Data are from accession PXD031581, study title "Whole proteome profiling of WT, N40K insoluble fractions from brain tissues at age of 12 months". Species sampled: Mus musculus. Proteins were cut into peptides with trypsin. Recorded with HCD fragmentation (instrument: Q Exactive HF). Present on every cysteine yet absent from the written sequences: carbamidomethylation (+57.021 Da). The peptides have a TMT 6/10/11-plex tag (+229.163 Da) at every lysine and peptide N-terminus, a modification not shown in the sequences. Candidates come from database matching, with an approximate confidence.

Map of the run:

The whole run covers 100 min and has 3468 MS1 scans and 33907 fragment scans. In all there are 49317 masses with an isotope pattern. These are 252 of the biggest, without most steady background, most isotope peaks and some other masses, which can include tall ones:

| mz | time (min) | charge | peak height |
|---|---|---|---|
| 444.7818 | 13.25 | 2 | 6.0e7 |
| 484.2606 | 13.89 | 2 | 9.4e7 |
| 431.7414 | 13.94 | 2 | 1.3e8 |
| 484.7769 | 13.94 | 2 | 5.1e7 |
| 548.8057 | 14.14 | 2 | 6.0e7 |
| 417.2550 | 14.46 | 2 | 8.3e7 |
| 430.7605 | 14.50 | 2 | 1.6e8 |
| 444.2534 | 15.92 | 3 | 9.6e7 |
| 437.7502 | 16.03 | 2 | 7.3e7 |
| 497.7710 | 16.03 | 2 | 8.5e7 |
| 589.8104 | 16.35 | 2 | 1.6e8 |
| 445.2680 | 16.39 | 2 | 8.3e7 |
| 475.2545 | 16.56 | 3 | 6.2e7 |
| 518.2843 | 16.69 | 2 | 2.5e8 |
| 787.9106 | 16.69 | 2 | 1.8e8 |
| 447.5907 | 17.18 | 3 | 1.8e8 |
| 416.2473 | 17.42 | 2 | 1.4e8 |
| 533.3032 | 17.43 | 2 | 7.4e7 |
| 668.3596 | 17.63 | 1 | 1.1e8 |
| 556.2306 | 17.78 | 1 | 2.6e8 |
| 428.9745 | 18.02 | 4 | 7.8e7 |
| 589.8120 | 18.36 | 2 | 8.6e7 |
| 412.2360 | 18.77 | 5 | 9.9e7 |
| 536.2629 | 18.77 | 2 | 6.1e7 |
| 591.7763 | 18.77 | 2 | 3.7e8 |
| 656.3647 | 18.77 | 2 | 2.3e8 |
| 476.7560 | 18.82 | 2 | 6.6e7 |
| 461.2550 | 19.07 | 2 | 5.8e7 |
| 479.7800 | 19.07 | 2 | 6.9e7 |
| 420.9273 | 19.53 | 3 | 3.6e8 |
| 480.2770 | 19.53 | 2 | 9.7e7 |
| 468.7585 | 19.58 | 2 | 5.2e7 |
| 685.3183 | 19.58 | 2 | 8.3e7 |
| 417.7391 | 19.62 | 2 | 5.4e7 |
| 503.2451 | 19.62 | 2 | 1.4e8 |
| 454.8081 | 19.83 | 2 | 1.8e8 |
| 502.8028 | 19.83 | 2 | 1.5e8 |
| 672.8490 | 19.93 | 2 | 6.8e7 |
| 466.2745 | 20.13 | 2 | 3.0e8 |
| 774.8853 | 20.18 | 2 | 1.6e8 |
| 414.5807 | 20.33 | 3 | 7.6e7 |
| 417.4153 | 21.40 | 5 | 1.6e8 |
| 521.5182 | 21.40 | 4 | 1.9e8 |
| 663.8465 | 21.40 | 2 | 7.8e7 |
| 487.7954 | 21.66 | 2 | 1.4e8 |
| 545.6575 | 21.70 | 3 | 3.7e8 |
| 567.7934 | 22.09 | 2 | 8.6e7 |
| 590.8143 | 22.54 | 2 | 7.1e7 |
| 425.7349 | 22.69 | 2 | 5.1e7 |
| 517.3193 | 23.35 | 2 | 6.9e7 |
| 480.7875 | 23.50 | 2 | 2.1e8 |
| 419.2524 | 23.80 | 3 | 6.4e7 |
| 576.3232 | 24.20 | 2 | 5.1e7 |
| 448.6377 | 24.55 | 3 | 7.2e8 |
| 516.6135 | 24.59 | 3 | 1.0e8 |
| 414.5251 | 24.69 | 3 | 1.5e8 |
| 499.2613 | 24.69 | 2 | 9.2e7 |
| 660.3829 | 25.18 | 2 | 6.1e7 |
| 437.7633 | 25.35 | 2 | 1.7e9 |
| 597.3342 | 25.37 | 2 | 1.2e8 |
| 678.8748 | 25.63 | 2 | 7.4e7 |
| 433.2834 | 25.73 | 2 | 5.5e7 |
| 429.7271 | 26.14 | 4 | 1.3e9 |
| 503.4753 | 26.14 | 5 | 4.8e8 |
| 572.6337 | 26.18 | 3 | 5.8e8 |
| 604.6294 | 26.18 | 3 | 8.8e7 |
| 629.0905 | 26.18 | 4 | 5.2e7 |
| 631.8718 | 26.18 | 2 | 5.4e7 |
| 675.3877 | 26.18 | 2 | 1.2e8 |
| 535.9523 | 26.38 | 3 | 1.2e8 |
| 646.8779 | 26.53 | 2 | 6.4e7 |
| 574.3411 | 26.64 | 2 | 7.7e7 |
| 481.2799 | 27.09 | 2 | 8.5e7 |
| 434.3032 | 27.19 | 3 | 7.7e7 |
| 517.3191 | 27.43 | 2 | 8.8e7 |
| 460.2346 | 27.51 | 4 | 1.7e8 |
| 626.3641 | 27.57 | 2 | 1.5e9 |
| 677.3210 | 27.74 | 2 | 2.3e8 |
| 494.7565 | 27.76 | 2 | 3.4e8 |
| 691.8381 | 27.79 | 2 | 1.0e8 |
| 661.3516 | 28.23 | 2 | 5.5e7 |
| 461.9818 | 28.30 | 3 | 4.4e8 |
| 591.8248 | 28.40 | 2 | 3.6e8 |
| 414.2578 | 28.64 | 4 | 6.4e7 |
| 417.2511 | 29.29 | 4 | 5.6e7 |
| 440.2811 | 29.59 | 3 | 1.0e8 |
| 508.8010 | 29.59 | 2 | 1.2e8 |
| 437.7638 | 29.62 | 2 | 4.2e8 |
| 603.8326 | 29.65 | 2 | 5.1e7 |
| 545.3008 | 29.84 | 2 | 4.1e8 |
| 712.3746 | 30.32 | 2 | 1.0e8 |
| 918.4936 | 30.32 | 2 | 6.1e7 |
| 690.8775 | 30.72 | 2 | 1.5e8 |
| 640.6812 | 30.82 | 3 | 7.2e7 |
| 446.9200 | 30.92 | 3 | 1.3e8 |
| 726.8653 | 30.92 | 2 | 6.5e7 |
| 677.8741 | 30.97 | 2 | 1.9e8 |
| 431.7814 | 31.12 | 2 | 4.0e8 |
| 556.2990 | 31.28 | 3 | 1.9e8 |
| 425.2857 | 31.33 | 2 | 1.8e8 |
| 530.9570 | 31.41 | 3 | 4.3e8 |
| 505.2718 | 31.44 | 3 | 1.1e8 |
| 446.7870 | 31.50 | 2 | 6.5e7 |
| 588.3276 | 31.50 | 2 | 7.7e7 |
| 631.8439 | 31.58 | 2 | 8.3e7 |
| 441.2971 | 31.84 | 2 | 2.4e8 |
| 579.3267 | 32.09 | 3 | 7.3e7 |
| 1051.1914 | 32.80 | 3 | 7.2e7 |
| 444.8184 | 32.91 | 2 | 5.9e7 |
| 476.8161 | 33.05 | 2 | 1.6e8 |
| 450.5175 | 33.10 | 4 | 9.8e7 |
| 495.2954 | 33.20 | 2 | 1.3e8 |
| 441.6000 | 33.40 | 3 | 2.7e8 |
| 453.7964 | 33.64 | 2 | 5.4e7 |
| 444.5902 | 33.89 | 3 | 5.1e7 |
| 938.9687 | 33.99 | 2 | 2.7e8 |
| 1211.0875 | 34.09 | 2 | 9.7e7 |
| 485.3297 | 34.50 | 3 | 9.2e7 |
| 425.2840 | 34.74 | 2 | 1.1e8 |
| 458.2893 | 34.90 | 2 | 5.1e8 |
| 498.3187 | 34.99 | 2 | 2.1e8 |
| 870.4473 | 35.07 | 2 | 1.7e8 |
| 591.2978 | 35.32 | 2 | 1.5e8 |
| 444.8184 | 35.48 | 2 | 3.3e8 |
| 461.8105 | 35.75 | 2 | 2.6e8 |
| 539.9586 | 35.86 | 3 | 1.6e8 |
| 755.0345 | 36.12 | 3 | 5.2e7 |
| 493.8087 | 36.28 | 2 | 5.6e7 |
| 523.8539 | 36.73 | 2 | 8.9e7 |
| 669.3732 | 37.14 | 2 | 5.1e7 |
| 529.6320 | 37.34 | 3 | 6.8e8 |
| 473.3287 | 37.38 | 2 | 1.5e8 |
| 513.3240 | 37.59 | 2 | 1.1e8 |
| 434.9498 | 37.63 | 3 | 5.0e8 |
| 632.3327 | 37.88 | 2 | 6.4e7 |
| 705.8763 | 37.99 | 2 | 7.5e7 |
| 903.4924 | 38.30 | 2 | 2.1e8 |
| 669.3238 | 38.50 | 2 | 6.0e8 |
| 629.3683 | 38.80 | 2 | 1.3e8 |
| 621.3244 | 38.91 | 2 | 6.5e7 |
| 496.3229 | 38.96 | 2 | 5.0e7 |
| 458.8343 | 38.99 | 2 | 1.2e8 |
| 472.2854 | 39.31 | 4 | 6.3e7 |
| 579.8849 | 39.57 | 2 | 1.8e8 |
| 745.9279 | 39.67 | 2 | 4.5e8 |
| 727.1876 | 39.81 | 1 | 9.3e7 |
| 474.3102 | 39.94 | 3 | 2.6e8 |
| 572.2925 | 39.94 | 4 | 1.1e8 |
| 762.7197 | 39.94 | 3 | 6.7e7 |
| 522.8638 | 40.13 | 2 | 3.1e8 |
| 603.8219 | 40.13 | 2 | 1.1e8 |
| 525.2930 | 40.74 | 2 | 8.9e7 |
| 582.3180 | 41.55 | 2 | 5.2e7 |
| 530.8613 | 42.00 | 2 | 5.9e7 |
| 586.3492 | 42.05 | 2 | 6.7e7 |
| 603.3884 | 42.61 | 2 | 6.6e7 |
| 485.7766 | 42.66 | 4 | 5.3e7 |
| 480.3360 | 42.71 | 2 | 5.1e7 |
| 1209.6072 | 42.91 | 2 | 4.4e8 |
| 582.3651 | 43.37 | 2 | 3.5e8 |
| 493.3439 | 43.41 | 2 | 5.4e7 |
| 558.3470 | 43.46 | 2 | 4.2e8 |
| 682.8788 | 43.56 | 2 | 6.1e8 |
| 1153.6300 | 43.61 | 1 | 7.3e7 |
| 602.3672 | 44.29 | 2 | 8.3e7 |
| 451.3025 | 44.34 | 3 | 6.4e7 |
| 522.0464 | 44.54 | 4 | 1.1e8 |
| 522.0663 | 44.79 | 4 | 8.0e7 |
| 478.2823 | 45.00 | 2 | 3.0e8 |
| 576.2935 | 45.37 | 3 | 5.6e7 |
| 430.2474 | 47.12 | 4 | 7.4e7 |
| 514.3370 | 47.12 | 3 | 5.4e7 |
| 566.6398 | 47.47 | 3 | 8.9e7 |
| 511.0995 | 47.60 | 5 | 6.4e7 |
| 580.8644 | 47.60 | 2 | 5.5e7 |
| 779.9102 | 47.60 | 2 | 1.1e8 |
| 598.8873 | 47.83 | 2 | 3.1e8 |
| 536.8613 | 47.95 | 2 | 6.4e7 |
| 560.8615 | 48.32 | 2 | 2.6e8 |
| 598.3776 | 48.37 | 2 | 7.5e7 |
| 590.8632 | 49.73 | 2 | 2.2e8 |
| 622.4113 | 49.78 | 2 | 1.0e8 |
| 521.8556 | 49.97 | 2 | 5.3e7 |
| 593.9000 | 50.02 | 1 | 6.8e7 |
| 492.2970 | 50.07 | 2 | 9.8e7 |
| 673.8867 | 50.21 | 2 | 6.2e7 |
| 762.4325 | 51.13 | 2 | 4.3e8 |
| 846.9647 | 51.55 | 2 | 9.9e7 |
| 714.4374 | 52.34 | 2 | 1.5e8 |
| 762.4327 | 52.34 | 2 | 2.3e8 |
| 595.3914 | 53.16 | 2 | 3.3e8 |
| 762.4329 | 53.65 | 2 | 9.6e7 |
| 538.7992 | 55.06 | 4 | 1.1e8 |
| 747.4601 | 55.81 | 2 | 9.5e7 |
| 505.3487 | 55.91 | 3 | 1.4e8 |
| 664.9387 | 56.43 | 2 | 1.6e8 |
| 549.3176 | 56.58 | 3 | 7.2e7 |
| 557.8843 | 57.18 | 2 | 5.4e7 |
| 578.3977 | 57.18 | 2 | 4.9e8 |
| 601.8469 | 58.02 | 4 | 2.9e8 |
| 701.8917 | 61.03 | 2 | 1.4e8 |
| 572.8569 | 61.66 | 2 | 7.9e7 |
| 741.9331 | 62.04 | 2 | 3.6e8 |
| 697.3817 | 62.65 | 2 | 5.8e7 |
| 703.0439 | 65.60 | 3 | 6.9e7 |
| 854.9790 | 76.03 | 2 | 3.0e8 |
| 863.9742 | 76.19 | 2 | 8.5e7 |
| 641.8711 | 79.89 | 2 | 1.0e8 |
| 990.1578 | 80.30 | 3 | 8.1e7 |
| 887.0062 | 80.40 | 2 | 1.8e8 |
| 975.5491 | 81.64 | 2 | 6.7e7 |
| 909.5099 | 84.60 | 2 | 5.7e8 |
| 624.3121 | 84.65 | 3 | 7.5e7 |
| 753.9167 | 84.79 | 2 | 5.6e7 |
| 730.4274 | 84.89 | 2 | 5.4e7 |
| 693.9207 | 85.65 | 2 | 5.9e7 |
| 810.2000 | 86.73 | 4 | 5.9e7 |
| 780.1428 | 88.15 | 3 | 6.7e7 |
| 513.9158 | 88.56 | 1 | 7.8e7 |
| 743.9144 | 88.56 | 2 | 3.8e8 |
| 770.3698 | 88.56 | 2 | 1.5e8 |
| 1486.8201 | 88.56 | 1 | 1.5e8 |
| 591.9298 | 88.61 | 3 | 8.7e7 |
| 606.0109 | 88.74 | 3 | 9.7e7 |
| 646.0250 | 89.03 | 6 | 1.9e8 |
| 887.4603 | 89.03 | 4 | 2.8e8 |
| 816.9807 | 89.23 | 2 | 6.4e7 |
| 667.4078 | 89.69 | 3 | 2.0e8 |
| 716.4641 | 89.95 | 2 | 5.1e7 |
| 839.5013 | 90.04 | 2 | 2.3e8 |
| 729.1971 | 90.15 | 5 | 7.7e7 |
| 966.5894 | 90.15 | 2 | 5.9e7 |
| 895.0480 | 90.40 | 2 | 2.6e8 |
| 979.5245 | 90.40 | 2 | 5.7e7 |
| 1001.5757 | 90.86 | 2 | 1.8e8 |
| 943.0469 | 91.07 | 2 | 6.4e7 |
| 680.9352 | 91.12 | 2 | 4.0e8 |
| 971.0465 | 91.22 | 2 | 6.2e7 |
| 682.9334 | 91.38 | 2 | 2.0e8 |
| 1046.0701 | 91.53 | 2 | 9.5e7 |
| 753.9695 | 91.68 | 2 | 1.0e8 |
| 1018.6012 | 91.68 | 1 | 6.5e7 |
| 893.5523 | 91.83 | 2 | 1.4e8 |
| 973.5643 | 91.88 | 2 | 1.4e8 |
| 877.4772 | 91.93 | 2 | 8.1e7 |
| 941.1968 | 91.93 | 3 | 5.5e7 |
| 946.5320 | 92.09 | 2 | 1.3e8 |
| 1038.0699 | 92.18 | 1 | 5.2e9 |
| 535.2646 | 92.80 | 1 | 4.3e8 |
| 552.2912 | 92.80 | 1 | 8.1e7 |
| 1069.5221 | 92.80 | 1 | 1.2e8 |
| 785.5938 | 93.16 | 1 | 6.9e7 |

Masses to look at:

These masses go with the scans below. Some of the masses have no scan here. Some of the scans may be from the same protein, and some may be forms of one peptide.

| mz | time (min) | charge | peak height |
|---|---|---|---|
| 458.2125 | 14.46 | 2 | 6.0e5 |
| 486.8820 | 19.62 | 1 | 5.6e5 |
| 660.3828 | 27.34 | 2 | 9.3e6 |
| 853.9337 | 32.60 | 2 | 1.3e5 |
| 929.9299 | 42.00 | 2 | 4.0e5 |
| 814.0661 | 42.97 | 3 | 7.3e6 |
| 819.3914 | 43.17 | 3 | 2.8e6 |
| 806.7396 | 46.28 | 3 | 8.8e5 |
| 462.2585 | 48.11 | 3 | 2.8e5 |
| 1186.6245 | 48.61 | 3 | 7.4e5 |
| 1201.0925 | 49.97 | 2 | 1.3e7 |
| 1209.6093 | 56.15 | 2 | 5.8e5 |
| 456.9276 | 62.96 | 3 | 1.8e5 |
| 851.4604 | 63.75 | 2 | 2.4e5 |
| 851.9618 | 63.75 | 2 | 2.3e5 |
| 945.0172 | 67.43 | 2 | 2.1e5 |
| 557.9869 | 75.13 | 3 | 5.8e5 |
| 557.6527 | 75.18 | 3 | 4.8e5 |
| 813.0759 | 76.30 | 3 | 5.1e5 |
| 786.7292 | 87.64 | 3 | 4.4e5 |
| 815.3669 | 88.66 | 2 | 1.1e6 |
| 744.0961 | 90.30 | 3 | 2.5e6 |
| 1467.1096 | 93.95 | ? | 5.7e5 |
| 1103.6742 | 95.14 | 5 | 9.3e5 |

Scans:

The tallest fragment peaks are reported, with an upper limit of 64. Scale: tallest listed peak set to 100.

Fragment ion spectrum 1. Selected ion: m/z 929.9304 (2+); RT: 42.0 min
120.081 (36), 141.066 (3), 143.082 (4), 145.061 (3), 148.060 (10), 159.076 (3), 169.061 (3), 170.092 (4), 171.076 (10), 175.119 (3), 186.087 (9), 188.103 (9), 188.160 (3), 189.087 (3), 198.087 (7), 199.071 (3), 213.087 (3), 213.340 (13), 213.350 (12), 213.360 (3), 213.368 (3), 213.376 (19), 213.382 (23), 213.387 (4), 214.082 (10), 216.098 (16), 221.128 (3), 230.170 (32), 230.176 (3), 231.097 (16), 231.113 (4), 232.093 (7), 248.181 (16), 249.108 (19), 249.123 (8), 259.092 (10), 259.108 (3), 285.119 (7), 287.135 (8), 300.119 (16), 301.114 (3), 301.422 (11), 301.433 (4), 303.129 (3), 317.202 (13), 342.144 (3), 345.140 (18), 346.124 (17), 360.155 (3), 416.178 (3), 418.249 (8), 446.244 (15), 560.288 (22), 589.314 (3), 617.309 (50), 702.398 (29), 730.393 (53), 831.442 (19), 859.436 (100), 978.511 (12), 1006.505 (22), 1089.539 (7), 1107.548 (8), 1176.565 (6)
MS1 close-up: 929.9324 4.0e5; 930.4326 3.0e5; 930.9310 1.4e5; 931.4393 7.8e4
Fragment annotation:
  120.081 imm. F
  141.066 int SA-18
  145.061 int SG
  148.060 y1
  159.076 int SA
  171.076 int TS-18
  186.087 int AN
  188.103 int NT-28
  189.087 int TS
  198.087 int NT-18
  214.082 int SSG-18
  216.098 int NT
  221.128 int FT-28
  230.170 whole tag
  231.097 y2-18
  231.113 int FT-18
  232.093 int SSG
  249.108 y2
  249.123 int FT
  287.135 int ANT
  301.114 int ENG
  303.129 int SGSA
  317.202 b1
  345.140 y3-18
  346.124 y3-17
  416.178 y4-18
  418.249 a2
  446.244 b2
  560.288 b3
  589.314 a4
  617.309 b4
  702.398 a5
  730.393 b5
  831.442 a6
  859.436 b6
  978.511 a7
  1006.505 b7
  1089.539 b8-18
  1107.548 b8
  1176.565 b9-18
Peptide: SENGLEFTSSGSANTE (prob. 99%)

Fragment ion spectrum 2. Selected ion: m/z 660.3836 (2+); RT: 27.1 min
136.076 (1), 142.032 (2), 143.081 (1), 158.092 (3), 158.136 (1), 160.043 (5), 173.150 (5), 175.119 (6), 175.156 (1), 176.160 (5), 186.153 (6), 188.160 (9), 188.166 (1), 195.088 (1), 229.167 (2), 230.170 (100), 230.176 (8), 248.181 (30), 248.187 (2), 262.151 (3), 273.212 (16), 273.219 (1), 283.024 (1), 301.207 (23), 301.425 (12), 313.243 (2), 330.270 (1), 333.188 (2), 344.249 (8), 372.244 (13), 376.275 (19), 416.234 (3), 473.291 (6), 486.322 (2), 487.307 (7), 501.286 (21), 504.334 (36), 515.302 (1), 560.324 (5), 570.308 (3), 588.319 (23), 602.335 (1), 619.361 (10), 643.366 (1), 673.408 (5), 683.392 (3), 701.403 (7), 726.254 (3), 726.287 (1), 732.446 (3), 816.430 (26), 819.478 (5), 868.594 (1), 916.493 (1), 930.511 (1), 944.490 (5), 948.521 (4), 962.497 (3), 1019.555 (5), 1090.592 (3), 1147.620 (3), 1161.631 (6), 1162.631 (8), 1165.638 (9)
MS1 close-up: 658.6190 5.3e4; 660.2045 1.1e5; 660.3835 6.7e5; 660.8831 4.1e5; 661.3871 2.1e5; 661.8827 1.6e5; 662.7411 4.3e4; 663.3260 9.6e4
Fragment annotation:
  230.170 whole tag
  273.212 a1
  301.207 b1
  344.249 a2
  372.244 b2
  376.275 y1
  473.291 a3
  486.322 y2-18
  487.307 y2-17
  501.286 b3
  504.334 y2
  560.324 a4
  570.308 b4-18
  588.319 b4
  602.335 y3-17
  619.361 y3
  673.408 a5
  683.392 b5-18
  701.403 b5
  732.446 y4
  816.430 b6
  819.478 y5
  916.493 a7
  930.511 y6-18
  944.490 b7
  948.521 y6
  1019.555 y7
Peptide: AAESIDQK (prob. 99%)

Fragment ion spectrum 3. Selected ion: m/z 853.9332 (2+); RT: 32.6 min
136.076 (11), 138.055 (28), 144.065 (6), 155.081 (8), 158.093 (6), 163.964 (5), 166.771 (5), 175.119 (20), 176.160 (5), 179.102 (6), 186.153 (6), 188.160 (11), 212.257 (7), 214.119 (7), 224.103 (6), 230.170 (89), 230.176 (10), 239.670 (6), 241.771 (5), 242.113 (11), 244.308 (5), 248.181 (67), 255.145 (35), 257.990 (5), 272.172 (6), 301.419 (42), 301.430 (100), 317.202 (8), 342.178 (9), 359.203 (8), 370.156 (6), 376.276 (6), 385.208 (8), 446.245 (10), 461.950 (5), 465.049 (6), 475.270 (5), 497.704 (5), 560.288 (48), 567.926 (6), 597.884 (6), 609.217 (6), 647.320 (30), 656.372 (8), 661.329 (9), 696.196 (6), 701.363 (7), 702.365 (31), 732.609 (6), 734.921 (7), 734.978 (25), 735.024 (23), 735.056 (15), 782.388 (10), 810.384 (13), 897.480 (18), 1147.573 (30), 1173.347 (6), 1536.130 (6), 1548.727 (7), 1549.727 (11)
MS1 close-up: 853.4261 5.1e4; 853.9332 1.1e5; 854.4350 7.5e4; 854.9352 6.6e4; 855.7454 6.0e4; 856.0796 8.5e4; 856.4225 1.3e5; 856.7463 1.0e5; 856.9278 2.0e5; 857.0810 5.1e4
Fragment annotation:
  136.076 imm. Y
  158.093 y1-17
  175.119 y1
  224.103 int PGS-18
  230.170 whole tag
  242.113 int PGS
  255.145 y2-17
  272.172 y2
  317.202 b1
  342.178 y3-17
  359.203 y3
  385.208 int SPSL
  560.288 b3
  647.320 b4
  656.372 y6
  782.388 a5
  810.384 b5
  897.480 y9
  1147.573 y11
Peptide: SQDSYPGSPSLSPR (prob. 99%)

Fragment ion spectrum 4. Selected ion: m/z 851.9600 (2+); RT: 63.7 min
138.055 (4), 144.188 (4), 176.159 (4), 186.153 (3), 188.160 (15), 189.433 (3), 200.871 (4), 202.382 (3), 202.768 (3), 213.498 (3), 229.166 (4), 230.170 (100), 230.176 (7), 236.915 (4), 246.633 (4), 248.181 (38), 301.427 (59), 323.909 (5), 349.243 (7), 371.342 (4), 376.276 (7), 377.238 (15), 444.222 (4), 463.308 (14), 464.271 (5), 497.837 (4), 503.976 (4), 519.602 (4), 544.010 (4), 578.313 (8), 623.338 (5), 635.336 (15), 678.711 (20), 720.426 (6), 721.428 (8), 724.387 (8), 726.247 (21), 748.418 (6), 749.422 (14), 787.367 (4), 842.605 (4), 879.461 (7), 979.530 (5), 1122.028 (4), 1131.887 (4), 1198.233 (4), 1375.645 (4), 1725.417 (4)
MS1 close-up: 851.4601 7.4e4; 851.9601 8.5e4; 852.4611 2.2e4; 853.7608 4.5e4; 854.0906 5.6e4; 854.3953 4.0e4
Fragment annotation:
  230.170 whole tag
  349.243 a1
  376.276 y1
  377.238 b1
  463.308 y2
  464.271 b2
  578.313 b3
  623.338 y3
  635.336 b4
  720.426 a5
  721.428 a5 M+1
  724.387 y4
  748.418 b5
  749.422 b5 M+1
  879.461 b6
Peptide: FSNGLMVTCSK isolated at M+1 (prob. 99%)

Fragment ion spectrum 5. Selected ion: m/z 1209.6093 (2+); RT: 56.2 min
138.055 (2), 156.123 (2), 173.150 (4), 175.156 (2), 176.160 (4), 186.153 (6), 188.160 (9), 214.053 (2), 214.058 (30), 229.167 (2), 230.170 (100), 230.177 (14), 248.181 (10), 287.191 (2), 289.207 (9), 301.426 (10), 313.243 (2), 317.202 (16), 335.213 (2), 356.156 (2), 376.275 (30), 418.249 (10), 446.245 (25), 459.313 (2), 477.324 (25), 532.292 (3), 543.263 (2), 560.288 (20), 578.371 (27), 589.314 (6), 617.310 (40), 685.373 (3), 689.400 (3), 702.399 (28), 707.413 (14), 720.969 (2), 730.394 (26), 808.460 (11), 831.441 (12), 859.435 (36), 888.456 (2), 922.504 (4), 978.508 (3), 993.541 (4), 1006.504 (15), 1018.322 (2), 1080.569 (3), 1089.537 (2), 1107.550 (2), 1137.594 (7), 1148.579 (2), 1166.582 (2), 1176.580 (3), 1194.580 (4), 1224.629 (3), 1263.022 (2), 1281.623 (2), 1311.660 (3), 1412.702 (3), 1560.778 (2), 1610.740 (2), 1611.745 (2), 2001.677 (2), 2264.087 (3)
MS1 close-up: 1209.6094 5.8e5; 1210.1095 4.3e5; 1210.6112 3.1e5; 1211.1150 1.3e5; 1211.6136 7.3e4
Relative to scan 1, the neutral mass is about 559.36 Da heavier. Recurring here: that scan's b1, b2, b3, b4, b5, b6, b7 and b8. Moved by the same mass: that scan's y1 to 707.413 (y4 here), y2 to 808.460 (y5 here).
Fragment annotation:
  230.170 whole tag
  289.207 a1
  317.202 b1
  376.275 y1
  418.249 a2
  446.245 b2
  459.313 y2-18
  477.324 y2
  532.292 a3
  543.263 b3-17
  560.288 b3
  578.371 y3
  589.314 a4
  617.310 b4
  689.400 y4-18
  702.399 a5
  707.413 y4
  730.394 b5
  808.460 y5
  831.441 a6
  859.435 b6
  922.504 y6
  978.508 a7
  993.541 y7
  1006.504 b7
  1080.569 y8
  1089.537 b8-18
  1107.550 b8
  1137.594 y9
  1166.582 a9
  1176.580 b9-18
  1194.580 b9
  1224.629 y10
  1281.623 b10
  1311.660 y11
  1412.702 y12
  1610.740 b14
  1611.745 b14 M+1
Peptide: SENGLEFTSSGSANTETTK (prob. 99%)

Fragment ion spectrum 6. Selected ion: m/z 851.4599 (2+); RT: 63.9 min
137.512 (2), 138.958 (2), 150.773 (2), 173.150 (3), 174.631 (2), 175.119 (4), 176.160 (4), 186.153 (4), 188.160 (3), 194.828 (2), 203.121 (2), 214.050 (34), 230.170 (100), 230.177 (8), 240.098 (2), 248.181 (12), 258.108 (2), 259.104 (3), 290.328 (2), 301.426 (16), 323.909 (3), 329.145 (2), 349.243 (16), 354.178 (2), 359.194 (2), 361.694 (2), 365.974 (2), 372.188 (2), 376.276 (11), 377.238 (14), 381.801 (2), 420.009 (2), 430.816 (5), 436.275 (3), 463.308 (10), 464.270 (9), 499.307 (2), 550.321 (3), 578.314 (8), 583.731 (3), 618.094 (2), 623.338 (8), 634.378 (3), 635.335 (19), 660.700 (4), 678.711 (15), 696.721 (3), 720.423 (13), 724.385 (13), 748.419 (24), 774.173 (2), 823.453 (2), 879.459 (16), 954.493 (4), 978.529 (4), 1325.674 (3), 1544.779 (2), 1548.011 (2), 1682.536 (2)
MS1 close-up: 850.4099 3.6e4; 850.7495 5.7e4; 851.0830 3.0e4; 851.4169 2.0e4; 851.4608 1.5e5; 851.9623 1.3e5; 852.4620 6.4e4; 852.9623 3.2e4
Fragment annotation:
  230.170 whole tag
  259.104 int SNG
  349.243 a1
  372.188 int SNGL
  376.276 y1
  377.238 b1
  436.275 a2
  463.308 y2
  464.270 b2
  550.321 a3
  578.314 b3
  623.338 y3
  635.335 b4
  720.423 a5
  724.385 y4
  748.419 b5
  823.453 y5
  879.459 b6
  954.493 y6
  978.529 b7
  1325.674 y10
Peptide: FSNGLMVTCSK (prob. 99%)

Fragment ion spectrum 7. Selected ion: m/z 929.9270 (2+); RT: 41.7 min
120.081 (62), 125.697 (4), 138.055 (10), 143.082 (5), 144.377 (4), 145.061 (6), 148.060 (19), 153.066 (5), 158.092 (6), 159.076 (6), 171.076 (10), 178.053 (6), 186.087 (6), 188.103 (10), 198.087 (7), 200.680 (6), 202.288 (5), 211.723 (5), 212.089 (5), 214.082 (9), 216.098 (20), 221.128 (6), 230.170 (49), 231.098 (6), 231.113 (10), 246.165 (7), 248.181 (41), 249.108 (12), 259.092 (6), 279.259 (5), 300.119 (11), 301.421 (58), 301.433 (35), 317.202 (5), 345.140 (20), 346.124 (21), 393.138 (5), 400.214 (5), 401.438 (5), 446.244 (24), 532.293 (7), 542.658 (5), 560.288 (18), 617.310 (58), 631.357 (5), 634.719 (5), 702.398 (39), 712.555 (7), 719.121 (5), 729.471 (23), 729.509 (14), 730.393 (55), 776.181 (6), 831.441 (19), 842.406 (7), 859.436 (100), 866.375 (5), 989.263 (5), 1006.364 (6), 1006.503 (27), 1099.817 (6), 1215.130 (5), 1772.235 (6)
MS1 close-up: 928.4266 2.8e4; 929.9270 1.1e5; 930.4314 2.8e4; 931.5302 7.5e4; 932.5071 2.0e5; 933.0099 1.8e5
The same precursor as scan 1 and at about the same time. Shared peaks include that scan's b2, b3, b4, b5, b6, b7, y1 and y2.
Fragment annotation:
  120.081 imm. F
  145.061 int SG
  148.060 y1
  158.092 int AN-28
  159.076 int SA
  186.087 int AN
  188.103 int NT-28
  198.087 int NT-18
  216.098 int NT
  230.170 whole tag
  231.098 y2-18
  249.108 y2
  317.202 b1
  345.140 y3-18
  346.124 y3-17
  446.244 b2
  532.293 a3
  560.288 b3
  617.310 b4
  702.398 a5
  730.393 b5
  831.441 a6
  842.406 b6-17
  859.436 b6
  1006.503 b7
Peptide: SENGLEFTSSGSANTE (prob. 99%)

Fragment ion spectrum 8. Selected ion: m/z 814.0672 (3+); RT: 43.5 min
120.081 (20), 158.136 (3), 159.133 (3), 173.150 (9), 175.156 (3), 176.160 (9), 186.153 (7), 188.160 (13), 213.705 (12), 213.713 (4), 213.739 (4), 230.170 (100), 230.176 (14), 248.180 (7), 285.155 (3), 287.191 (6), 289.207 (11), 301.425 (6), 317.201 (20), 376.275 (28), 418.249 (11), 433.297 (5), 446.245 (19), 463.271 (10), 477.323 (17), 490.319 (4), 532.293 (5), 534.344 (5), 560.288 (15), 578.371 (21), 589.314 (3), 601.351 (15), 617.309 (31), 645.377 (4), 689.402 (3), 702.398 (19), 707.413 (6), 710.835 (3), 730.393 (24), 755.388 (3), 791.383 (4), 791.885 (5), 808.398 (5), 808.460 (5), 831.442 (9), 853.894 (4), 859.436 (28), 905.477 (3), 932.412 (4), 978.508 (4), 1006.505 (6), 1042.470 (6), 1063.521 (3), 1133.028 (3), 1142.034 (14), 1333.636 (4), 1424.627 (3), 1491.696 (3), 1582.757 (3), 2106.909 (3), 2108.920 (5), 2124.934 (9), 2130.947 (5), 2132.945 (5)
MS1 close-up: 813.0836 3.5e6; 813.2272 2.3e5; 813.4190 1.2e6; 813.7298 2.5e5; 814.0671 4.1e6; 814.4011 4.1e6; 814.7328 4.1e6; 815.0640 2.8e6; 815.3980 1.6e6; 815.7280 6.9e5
Fragment annotation: no ion series assigned
Peptide: no confident match

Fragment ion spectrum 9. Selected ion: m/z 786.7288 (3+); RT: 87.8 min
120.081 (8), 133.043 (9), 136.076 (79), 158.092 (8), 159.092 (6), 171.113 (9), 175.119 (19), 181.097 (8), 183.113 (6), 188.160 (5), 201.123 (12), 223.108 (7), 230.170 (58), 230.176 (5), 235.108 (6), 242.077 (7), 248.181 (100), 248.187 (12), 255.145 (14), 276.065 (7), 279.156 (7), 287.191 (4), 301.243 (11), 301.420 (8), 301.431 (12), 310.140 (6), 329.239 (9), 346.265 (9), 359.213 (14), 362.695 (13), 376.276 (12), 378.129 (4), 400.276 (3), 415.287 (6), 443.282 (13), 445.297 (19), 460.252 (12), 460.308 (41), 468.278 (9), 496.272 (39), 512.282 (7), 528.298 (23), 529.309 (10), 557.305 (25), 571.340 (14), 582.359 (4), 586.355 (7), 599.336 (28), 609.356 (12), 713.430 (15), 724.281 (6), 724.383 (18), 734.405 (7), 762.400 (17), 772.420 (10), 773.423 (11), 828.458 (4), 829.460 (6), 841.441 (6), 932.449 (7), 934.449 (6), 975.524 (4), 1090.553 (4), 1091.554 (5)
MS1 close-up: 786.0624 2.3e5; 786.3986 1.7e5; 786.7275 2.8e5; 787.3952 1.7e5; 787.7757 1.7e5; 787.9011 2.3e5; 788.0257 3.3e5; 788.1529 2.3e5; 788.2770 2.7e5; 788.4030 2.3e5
Fragment annotation:
  120.081 imm. F
  133.043 imm. C(cam)
  158.092 y1-17
  175.119 y1
  230.170 whole tag
  359.213 b1
  362.695 b4^2+
  378.129 int DFD
  468.278 a2
  496.272 b2
  512.282 y5-17
  529.309 y5
  609.356 b3
  713.430 y7
  724.383 b4
  828.458 y8
  975.524 y9
  1090.553 y10
Peptide: EHIN[Deamidated]LGCDVDFDIAGPSIR (prob. 99%)

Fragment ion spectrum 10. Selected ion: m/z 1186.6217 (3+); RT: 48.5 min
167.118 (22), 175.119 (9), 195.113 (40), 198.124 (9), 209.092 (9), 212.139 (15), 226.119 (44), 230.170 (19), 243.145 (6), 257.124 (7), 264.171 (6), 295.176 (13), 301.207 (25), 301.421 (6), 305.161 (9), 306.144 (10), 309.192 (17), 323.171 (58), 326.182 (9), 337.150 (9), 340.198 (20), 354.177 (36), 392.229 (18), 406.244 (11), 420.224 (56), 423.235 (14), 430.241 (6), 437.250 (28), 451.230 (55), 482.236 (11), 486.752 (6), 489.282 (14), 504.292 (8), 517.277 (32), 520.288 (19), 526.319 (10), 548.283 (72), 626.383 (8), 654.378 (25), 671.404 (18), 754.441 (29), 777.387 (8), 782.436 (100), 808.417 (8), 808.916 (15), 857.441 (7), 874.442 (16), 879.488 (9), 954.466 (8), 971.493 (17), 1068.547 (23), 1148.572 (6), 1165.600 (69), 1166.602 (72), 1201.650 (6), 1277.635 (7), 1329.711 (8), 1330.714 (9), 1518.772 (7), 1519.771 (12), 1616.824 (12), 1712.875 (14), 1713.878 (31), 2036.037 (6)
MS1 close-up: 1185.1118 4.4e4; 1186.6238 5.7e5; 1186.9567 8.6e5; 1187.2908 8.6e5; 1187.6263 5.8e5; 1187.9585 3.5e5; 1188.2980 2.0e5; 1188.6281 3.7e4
Fragment annotation:
  175.119 y1
  230.170 whole tag
  301.207 b1
  323.171 int QPP
  326.182 y3-17
  354.177 int PQQ
  420.224 int QPPP
  430.241 y4
  451.230 int QQPP
  482.236 int PQQQ
  517.277 int PPPPQ
  526.319 b3
  548.283 int PPPQQ
  626.383 a4
  654.378 b4
  754.441 a5
  777.387 y7
  782.436 b5
  808.417 y15^2+
  808.916 y15^2+ M+1
  874.442 y8
  879.488 b6
  954.466 y9-17
  971.493 y9
  1068.547 y10
  1148.572 y11-17
  1165.600 y11
  1166.602 y11 M+1
  1201.650 b9
  1329.711 b10
  1330.714 b10 M+1
  1518.772 y14
  1519.771 y14 M+1
  1712.875 y16
Peptide: APQQQPPPQQPPPPQPPPQQPPPPPSYSPAR (prob. 99%)

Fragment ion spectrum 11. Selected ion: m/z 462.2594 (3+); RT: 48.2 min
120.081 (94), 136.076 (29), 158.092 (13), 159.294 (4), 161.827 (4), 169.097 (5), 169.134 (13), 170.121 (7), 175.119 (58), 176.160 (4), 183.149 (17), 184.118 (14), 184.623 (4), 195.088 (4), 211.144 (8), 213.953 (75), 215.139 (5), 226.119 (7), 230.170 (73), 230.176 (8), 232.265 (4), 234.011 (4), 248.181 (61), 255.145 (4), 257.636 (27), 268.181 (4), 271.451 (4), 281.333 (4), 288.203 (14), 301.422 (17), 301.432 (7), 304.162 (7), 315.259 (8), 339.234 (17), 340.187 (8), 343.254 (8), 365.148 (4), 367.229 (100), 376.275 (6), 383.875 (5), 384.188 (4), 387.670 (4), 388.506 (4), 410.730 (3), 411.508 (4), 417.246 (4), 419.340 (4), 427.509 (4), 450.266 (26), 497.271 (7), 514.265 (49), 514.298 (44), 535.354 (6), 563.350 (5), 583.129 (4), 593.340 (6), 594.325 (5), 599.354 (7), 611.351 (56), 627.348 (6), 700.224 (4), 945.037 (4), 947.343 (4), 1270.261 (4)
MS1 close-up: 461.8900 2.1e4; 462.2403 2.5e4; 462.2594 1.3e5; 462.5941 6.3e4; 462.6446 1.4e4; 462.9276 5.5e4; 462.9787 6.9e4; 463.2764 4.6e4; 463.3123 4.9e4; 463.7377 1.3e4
Fragment annotation:
  120.081 imm. F
  158.092 y1-17
  175.119 y1
  183.149 int PL-28
  184.118 b1^2+
  211.144 int PL
  230.170 whole tag
  257.636 b2^2+
  304.162 y2
  339.234 a1
  340.187 y8^3+
  367.229 b1
  417.246 y3
  450.266 b2-64
  497.271 y4-17
  514.265 b2
  514.298 y4
  563.350 b3-64
  593.340 y5-18
  594.325 y5-17
  599.354 a3
  611.351 y5
  627.348 b3
Peptide: HM[Oxidation]LFPPLER (prob. 99%)

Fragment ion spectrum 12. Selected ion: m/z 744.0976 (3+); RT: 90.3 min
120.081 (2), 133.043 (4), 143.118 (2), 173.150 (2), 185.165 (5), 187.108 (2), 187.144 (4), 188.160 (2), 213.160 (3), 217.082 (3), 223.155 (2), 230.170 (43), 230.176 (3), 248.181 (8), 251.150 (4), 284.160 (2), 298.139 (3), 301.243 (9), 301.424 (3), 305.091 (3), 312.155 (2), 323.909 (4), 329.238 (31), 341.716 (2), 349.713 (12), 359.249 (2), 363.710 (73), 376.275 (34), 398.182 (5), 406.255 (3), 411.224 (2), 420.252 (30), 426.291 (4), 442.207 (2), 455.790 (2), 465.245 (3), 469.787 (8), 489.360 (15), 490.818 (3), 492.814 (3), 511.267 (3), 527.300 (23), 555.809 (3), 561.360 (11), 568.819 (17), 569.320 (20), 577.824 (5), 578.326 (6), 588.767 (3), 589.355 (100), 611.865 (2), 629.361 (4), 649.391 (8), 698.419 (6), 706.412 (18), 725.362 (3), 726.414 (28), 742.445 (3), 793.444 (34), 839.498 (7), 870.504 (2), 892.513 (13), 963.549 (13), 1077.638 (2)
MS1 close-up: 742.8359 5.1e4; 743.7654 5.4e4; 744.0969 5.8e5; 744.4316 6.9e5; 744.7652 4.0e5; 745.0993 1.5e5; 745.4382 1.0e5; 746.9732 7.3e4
Fragment annotation:
  133.043 imm. C(cam)
  185.165 int LV-28
  187.108 int VS
  213.160 int LV
  217.082 int DT
  223.155 int HL-28
  230.170 whole tag
  251.150 int HL
  301.243 a1
  305.091 int SGC
  329.238 b1
  359.249 y1-17
  363.710 b4^2+
  376.275 y1
  398.182 int PYH
  420.252 b5^2+
  426.291 b2
  465.245 int HLVD
  469.787 b6^2+
  489.360 y2
  511.267 int PYHL
  527.300 b7^2+
  561.360 a3
  568.819 b8-18^2+
  569.320 b8-18^2+ M+1
  577.824 b8^2+
  578.326 b8^2+ M+1
  589.355 b3
  649.391 y3
  698.419 a4
  706.412 y4
  725.362 int PYHLVD
  726.414 b4
  793.444 y5
  839.498 b5
  892.513 y6
  963.549 y7
Peptide: VPYHLVDTIAVSGCLK (prob. 99%)

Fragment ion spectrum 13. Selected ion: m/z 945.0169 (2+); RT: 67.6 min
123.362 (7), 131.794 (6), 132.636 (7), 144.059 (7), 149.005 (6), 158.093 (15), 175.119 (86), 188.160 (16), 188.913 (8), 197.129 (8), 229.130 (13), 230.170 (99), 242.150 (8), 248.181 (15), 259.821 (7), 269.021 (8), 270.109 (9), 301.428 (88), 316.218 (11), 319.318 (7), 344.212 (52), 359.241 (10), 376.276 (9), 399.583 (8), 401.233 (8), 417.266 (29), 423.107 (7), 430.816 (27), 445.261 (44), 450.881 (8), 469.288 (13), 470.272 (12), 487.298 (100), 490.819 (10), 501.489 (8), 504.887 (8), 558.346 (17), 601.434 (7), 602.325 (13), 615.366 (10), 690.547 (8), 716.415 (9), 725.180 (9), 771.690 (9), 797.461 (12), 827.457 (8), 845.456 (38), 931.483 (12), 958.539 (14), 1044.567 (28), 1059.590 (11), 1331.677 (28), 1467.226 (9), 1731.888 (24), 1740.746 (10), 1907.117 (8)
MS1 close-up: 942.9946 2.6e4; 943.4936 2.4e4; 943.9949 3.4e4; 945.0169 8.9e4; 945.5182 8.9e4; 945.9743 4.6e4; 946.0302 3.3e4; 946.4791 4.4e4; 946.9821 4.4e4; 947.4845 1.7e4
Fragment annotation:
  158.093 y1-17
  175.119 y1
  229.130 y2-17
  230.170 whole tag
  242.150 int QL
  316.218 a1
  344.212 b1
  359.241 y3
  417.266 a2
  445.261 b2
  469.288 y4-18
  470.272 y4-17
  487.298 y4
  558.346 b3
  602.325 y5
  615.366 b4
  716.415 b5
  845.456 b6
  931.483 y8
  958.539 b7
  1044.567 y9
  1059.590 b8
  1331.677 y12
Peptide: NTLGTEITVEDQLAR (prob. 99%)

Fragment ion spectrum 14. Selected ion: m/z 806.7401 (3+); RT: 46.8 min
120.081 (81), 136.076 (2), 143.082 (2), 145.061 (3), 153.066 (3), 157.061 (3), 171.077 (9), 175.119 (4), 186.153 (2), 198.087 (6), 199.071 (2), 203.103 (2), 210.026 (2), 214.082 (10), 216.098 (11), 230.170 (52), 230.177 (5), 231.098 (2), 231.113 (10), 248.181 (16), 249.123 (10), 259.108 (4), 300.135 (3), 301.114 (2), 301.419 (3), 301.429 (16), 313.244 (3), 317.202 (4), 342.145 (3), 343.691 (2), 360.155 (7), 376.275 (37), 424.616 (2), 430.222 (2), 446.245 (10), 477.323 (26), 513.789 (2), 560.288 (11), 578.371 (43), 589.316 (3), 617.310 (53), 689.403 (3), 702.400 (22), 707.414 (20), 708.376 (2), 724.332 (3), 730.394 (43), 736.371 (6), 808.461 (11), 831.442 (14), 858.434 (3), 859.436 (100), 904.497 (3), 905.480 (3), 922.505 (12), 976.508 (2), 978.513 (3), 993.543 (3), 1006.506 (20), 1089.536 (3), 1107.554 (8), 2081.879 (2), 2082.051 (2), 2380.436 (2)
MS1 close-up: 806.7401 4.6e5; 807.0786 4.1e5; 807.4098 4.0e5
The same neutral mass as scan 5, at another charge, but 9 min earlier. The peaks in common include that scan's b8, y1, y2, y3, y4, y5, y6 and y7.
Fragment annotation:
  120.081 imm. F
  145.061 int SG
  198.087 int NT-18
  203.103 int TT
  216.098 int NT
  230.170 whole tag
  231.098 int TE
  231.113 int FT-18
  249.123 int FT
  301.114 int ENG
  317.202 b1
  376.275 y1
  446.245 b2
  477.323 y2
  560.288 b3
  578.371 y3
  589.316 a4
  617.310 b4
  689.403 y4-18
  702.400 a5
  707.414 y4
  730.394 b5
  808.461 y5
  831.442 a6
  859.436 b6
  904.497 y6-18
  905.480 y6-17
  922.505 y6
  976.508 y7-17
  978.513 a7
  993.543 y7
  1006.506 b7
  1089.536 b8-18
  1107.554 b8
Peptide: SENGLEFTSSGSANTETTK (prob. 99%)

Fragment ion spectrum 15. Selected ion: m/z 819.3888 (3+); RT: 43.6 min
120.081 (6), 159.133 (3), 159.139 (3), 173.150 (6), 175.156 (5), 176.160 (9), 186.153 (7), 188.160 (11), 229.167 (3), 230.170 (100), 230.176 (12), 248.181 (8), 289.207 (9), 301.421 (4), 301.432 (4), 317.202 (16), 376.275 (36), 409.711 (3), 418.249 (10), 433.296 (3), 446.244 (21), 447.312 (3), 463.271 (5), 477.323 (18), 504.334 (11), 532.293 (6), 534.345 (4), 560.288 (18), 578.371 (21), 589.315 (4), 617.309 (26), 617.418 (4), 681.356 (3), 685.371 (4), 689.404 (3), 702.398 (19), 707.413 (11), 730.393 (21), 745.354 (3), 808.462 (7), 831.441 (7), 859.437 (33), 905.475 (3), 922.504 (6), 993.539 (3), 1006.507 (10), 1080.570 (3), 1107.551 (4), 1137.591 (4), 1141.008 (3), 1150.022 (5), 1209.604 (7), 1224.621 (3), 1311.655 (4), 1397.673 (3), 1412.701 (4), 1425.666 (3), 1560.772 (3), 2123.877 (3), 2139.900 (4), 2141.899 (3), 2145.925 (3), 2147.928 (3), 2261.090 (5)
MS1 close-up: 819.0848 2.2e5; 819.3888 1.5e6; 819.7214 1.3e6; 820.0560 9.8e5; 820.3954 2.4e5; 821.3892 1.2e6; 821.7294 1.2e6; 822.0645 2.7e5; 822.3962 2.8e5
Fragment annotation: no ion series assigned
Peptide: unassigned

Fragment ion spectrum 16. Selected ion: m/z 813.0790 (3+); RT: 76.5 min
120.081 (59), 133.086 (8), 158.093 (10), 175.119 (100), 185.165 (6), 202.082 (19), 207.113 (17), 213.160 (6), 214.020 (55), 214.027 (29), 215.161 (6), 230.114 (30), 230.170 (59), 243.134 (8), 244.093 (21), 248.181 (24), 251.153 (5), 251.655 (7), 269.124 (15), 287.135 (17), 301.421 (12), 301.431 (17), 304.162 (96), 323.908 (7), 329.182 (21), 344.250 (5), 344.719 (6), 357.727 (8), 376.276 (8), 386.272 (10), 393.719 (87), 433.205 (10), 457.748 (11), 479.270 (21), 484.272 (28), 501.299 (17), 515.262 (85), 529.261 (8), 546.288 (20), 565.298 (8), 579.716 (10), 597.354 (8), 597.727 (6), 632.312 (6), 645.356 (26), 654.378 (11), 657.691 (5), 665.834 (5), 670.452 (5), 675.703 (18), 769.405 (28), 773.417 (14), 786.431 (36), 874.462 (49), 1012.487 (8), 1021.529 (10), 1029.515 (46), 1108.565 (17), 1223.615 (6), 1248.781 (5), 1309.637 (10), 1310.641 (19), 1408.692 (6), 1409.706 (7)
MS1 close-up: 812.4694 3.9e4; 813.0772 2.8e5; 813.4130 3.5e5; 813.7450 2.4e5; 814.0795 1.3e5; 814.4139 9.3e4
Fragment annotation:
  120.081 imm. F
  158.093 y1-17
  175.119 y1
  185.165 int VL-28
  202.082 int SN
  213.160 int VL
  230.114 int TQ
  230.170 whole tag
  243.134 int LE
  244.093 int DQ
  251.153 b2^2+
  287.135 y2-17
  304.162 y2
  329.182 int TQV
  386.272 b1
  393.719 b5^2+
  433.205 y3
  457.748 b6^2+
  484.272 b2-17
  501.299 b2
  515.262 b7^2+
  529.261 y4-17
  546.288 y4
  597.354 b3-17
  645.356 y5
  654.378 b4-17
  769.405 b5-17
  773.417 y6
  786.431 b5
  874.462 y7
  1012.487 b7-17
  1021.529 y8
  1029.515 b7
  1108.565 y9
  1309.637 y11
Peptide: RDLGDQDVSNSFTQVLEER (prob. 99%)

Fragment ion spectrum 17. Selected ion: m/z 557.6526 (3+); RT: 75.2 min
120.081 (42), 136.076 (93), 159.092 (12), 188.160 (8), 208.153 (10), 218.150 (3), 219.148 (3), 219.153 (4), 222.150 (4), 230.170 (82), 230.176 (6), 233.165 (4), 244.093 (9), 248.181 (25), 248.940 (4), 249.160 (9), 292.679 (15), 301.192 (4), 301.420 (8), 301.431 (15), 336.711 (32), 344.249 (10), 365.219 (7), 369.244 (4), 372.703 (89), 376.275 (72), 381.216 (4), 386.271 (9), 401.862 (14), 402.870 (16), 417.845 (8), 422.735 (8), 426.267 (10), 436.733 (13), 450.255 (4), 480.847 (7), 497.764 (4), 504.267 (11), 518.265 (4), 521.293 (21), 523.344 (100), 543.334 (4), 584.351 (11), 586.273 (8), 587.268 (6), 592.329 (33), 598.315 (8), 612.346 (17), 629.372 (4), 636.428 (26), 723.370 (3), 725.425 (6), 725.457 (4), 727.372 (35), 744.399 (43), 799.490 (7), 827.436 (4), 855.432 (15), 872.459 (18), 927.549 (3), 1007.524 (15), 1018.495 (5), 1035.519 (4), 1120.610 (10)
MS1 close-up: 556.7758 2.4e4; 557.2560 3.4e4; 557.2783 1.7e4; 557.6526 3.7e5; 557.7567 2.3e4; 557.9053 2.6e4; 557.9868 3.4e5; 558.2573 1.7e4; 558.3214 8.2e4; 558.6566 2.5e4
Fragment annotation:
  120.081 imm. F
  136.076 imm. Y
  159.092 imm. W
  222.150 b2^2+
  230.170 whole tag
  244.093 int DQ
  372.703 b4^2+
  376.275 y1
  386.271 b1
  426.267 b2-17
  436.733 b5^2+
  518.265 b6^2+
  523.344 y2
  612.346 b3-17
  629.372 b3
  636.428 y3
  727.372 b4-17
  744.399 b4
  799.490 y4
  855.432 b5-17
  872.459 b5
  927.549 y5
  1007.524 a6
  1018.495 b6-17
  1035.519 b6
Peptide: RGWDQYLFK (prob. 99%)

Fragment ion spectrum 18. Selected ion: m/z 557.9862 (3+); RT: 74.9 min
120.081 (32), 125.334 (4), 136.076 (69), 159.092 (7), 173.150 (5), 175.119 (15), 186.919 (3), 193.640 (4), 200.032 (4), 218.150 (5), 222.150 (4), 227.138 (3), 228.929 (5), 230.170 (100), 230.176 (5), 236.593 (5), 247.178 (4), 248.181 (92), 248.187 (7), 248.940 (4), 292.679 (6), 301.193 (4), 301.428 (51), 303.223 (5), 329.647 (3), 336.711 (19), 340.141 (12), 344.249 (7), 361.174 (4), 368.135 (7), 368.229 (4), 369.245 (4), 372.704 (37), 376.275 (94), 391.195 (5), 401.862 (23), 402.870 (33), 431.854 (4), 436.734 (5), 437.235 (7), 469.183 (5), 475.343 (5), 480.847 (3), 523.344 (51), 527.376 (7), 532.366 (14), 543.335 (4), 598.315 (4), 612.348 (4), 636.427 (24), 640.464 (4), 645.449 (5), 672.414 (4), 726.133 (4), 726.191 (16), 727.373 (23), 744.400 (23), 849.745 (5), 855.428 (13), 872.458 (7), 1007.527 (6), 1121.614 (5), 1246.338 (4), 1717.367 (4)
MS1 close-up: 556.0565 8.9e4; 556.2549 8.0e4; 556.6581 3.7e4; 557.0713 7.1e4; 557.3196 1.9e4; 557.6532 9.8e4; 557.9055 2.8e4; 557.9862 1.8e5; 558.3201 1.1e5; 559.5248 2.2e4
Fragment annotation:
  120.081 imm. F
  136.076 imm. Y
  159.092 imm. W
  193.640 b1^2+
  222.150 b2^2+
  230.170 whole tag
  372.704 b4^2+
  376.275 y1
  436.734 b5^2+
  437.235 b5^2+ M+1
  523.344 y2
  612.348 b3-17
  636.427 y3
  727.373 b4-17
  744.400 b4
  855.428 b5-17
  872.458 b5
Peptide: RGWDQYLFK isolated at M+1 (prob. 99%)

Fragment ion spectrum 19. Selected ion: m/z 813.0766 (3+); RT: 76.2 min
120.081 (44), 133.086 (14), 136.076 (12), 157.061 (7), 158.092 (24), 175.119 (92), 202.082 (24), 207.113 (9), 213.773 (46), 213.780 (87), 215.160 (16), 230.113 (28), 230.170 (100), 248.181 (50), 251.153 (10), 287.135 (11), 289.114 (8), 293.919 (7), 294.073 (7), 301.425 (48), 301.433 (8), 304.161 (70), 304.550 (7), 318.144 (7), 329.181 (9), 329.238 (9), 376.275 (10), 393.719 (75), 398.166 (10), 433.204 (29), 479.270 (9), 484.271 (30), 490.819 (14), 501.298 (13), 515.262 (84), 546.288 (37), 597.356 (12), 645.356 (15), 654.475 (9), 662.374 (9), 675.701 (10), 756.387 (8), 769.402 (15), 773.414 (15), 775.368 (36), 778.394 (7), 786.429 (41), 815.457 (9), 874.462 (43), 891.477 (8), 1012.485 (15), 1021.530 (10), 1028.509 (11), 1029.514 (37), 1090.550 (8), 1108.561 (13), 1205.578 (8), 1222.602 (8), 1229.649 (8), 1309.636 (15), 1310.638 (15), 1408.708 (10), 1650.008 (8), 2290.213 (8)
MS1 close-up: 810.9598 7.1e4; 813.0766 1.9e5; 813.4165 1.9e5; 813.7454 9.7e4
Same precursor as scan 16 and at about the same time. Recurring here: scan 16's y3, y4, y5, y6, y7, y8, y9 and y11.
Fragment annotation:
  120.081 imm. F
  158.092 y1-17
  175.119 y1
  202.082 int SN
  230.113 int TQ
  230.170 whole tag
  251.153 b2^2+
  287.135 y2-17
  289.114 int SNS
  304.161 y2
  329.181 int TQV
  393.719 b5^2+
  433.204 y3
  484.271 b2-17
  501.298 b2
  515.262 b7^2+
  546.288 y4
  597.356 b3-17
  645.356 y5
  756.387 y6-17
  769.402 b5-17
  773.414 y6
  786.429 b5
  874.462 y7
  1012.485 b7-17
  1021.530 y8
  1029.514 b7
  1090.550 y9-18
  1108.561 y9
  1205.578 y10-17
  1222.602 y10
  1309.636 y11
  1310.638 y11 M+1
  1408.708 y12
Peptide: RDLGDQDVSNSFTQVLEER (prob. 99%)

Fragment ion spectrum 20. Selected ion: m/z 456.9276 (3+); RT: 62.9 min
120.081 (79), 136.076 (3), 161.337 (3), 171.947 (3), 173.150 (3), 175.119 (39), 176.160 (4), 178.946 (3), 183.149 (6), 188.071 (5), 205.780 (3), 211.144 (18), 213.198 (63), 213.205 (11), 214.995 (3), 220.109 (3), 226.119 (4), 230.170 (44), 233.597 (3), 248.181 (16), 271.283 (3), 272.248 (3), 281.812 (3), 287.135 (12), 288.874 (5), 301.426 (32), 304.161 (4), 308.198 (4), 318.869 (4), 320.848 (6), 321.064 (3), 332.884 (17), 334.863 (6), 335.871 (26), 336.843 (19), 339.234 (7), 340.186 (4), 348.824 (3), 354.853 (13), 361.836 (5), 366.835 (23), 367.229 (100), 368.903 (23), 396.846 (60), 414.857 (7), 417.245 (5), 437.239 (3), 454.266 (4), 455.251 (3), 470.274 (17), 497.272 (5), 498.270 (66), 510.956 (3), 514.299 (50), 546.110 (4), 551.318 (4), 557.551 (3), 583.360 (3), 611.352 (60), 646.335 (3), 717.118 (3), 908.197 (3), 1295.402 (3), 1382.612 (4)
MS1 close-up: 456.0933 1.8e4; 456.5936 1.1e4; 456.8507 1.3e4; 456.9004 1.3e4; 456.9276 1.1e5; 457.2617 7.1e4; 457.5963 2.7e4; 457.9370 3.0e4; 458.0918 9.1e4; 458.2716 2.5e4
Compared with scan 11, this peptide measures about 16.00 Da lighter. Recurring here: that scan's b1, y1, y2, y3 and y4. Moved by the same mass: scan 11's b2 to 498.270, b3 to 611.352.
Fragment annotation:
  120.081 imm. F
  175.119 y1
  183.149 int PL-28
  211.144 int PL
  230.170 whole tag
  287.135 y2-17
  304.161 y2
  308.198 int PPL
  339.234 a1
  340.186 int PLE
  367.229 b1
  417.245 y3
  437.239 int PPLE
  470.274 a2
  497.272 y4-17
  498.270 b2
  514.299 y4
  583.360 a3
  611.352 b3
Peptide: HMLFPPLER (prob. 99%)

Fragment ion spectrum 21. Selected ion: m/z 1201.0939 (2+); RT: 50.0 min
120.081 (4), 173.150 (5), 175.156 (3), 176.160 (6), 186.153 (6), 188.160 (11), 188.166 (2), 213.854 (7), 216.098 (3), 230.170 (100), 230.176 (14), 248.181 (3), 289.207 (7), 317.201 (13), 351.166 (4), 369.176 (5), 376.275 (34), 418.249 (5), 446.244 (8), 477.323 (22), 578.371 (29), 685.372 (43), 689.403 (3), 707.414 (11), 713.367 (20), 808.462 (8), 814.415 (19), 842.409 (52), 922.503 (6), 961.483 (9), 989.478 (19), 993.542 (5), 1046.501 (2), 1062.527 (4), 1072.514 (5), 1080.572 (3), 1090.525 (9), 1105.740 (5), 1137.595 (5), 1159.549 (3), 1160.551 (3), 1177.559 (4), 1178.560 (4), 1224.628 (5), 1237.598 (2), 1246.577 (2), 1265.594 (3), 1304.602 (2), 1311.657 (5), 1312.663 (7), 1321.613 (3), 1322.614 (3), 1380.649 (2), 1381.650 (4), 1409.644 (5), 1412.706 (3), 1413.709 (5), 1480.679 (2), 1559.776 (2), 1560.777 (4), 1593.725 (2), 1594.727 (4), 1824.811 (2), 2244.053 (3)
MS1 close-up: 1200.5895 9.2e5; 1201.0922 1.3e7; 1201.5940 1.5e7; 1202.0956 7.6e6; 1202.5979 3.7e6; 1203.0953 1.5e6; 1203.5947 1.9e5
Relative to scan 14, this peptide measures about 17.03 Da lighter. Shared peaks include scan 14's b2, y1, y2, y3, y4, y5, y6 and y7. Shifted by that mass: scan 14's b5 to 713.367, b6 to 842.409, b7 to 989.478, b8 to 1090.525.
Fragment annotation:
  120.081 imm. F
  216.098 int NT
  230.170 whole tag
  289.207 a1
  317.201 b1
  376.275 y1
  418.249 a2
  446.244 b2
  477.323 y2
  578.371 y3
  685.372 a5
  689.403 y4-18
  707.414 y4
  713.367 b5
  808.462 y5
  814.415 a6
  842.409 b6
  922.503 y6
  961.483 a7
  989.478 b7
  993.542 y7
  1062.527 a8
  1072.514 b8-18
  1080.572 y8
  1090.525 b8
  1137.595 y9
  1159.549 b9-18
  1160.551 b9-18 M+1
  1177.559 b9
  1178.560 b9 M+1
  1224.628 y10
  1246.577 b10-18
  1311.657 y11
  1312.663 y11 M+1
  1321.613 b11
  1322.614 b11 M+1
  1412.706 y12
  1559.776 y13
  1560.777 y13 M+1
  1593.725 b14
  1594.727 b14 M+1
Peptide: SEN[Ammonia-loss]GLEFTSSGSANTETTK (prob. 70%)

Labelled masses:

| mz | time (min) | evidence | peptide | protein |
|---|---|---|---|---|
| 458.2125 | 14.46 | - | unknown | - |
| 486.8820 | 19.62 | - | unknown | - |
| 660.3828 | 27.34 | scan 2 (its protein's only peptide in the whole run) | AAESIDQK | Fnbp1 (rests on one peptide) |
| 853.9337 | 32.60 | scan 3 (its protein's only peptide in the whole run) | SQDSYPGSPSLSPR | Ranbp10 (rests on one peptide) |
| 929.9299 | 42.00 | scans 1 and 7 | SENGLEFTSSGSANTE | Vdac1 |
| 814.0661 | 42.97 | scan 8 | unknown | - |
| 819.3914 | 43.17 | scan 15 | unknown | - |
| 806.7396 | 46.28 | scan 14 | SENGLEFTSSGSANTETTK | Vdac1 |
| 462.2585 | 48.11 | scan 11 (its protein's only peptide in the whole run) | HM[Oxidation]LFPPLER | Gpr162 (rests on one peptide) |
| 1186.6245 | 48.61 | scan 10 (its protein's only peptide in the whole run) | APQQQPPPQQPPPPQPPPQQPPPPPSYSPAR | Hnrnpul1 (rests on one peptide) |
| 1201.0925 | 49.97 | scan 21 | SEN[Ammonia-loss]GLEFTSSGSANTETTK (uncertain) | Vdac1, if the peptide is right |
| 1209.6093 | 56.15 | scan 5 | SENGLEFTSSGSANTETTK | Vdac1 |
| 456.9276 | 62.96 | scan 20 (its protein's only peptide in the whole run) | HMLFPPLER | Gpr162 (rests on one peptide) |
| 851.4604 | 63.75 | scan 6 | FSNGLMVTCSK | Fbxw11 |
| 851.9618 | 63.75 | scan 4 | FSNGLMVTCSK isolated at M+1 | Fbxw11 |
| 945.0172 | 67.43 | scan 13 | NTLGTEITVEDQLAR | Vdac1 |
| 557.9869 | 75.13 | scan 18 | RGWDQYLFK isolated at M+1 | Fbxw11 |
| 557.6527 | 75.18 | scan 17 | RGWDQYLFK | Fbxw11 |
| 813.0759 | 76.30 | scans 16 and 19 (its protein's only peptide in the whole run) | RDLGDQDVSNSFTQVLEER | N4bp3 (rests on one peptide) |
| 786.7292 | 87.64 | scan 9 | EHIN[Deamidated]LGCDVDFDIAGPSIR | Vdac1 |
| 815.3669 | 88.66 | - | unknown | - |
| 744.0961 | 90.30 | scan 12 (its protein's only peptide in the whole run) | VPYHLVDTIAVSGCLK | Lgals9 (rests on one peptide) |
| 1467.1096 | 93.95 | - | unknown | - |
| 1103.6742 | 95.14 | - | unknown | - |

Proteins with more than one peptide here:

- Scans 1, 5, 7, 9, 13 and 14: 4 peptides of Non-selective voltage-gated ion channel VDAC1 (Vdac1, Q60932). These scans cover residues 48-66, 92-106 and 134-152 of its 296 residues. Scan 21 may belong here too.
- Scans 4, 6, 17 and 18: 2 peptides of F-box/WD repeat-containing protein 11 (Fbxw11, Q5SRY7). These scans cover residues 185-193 and 328-338 of its 542 residues.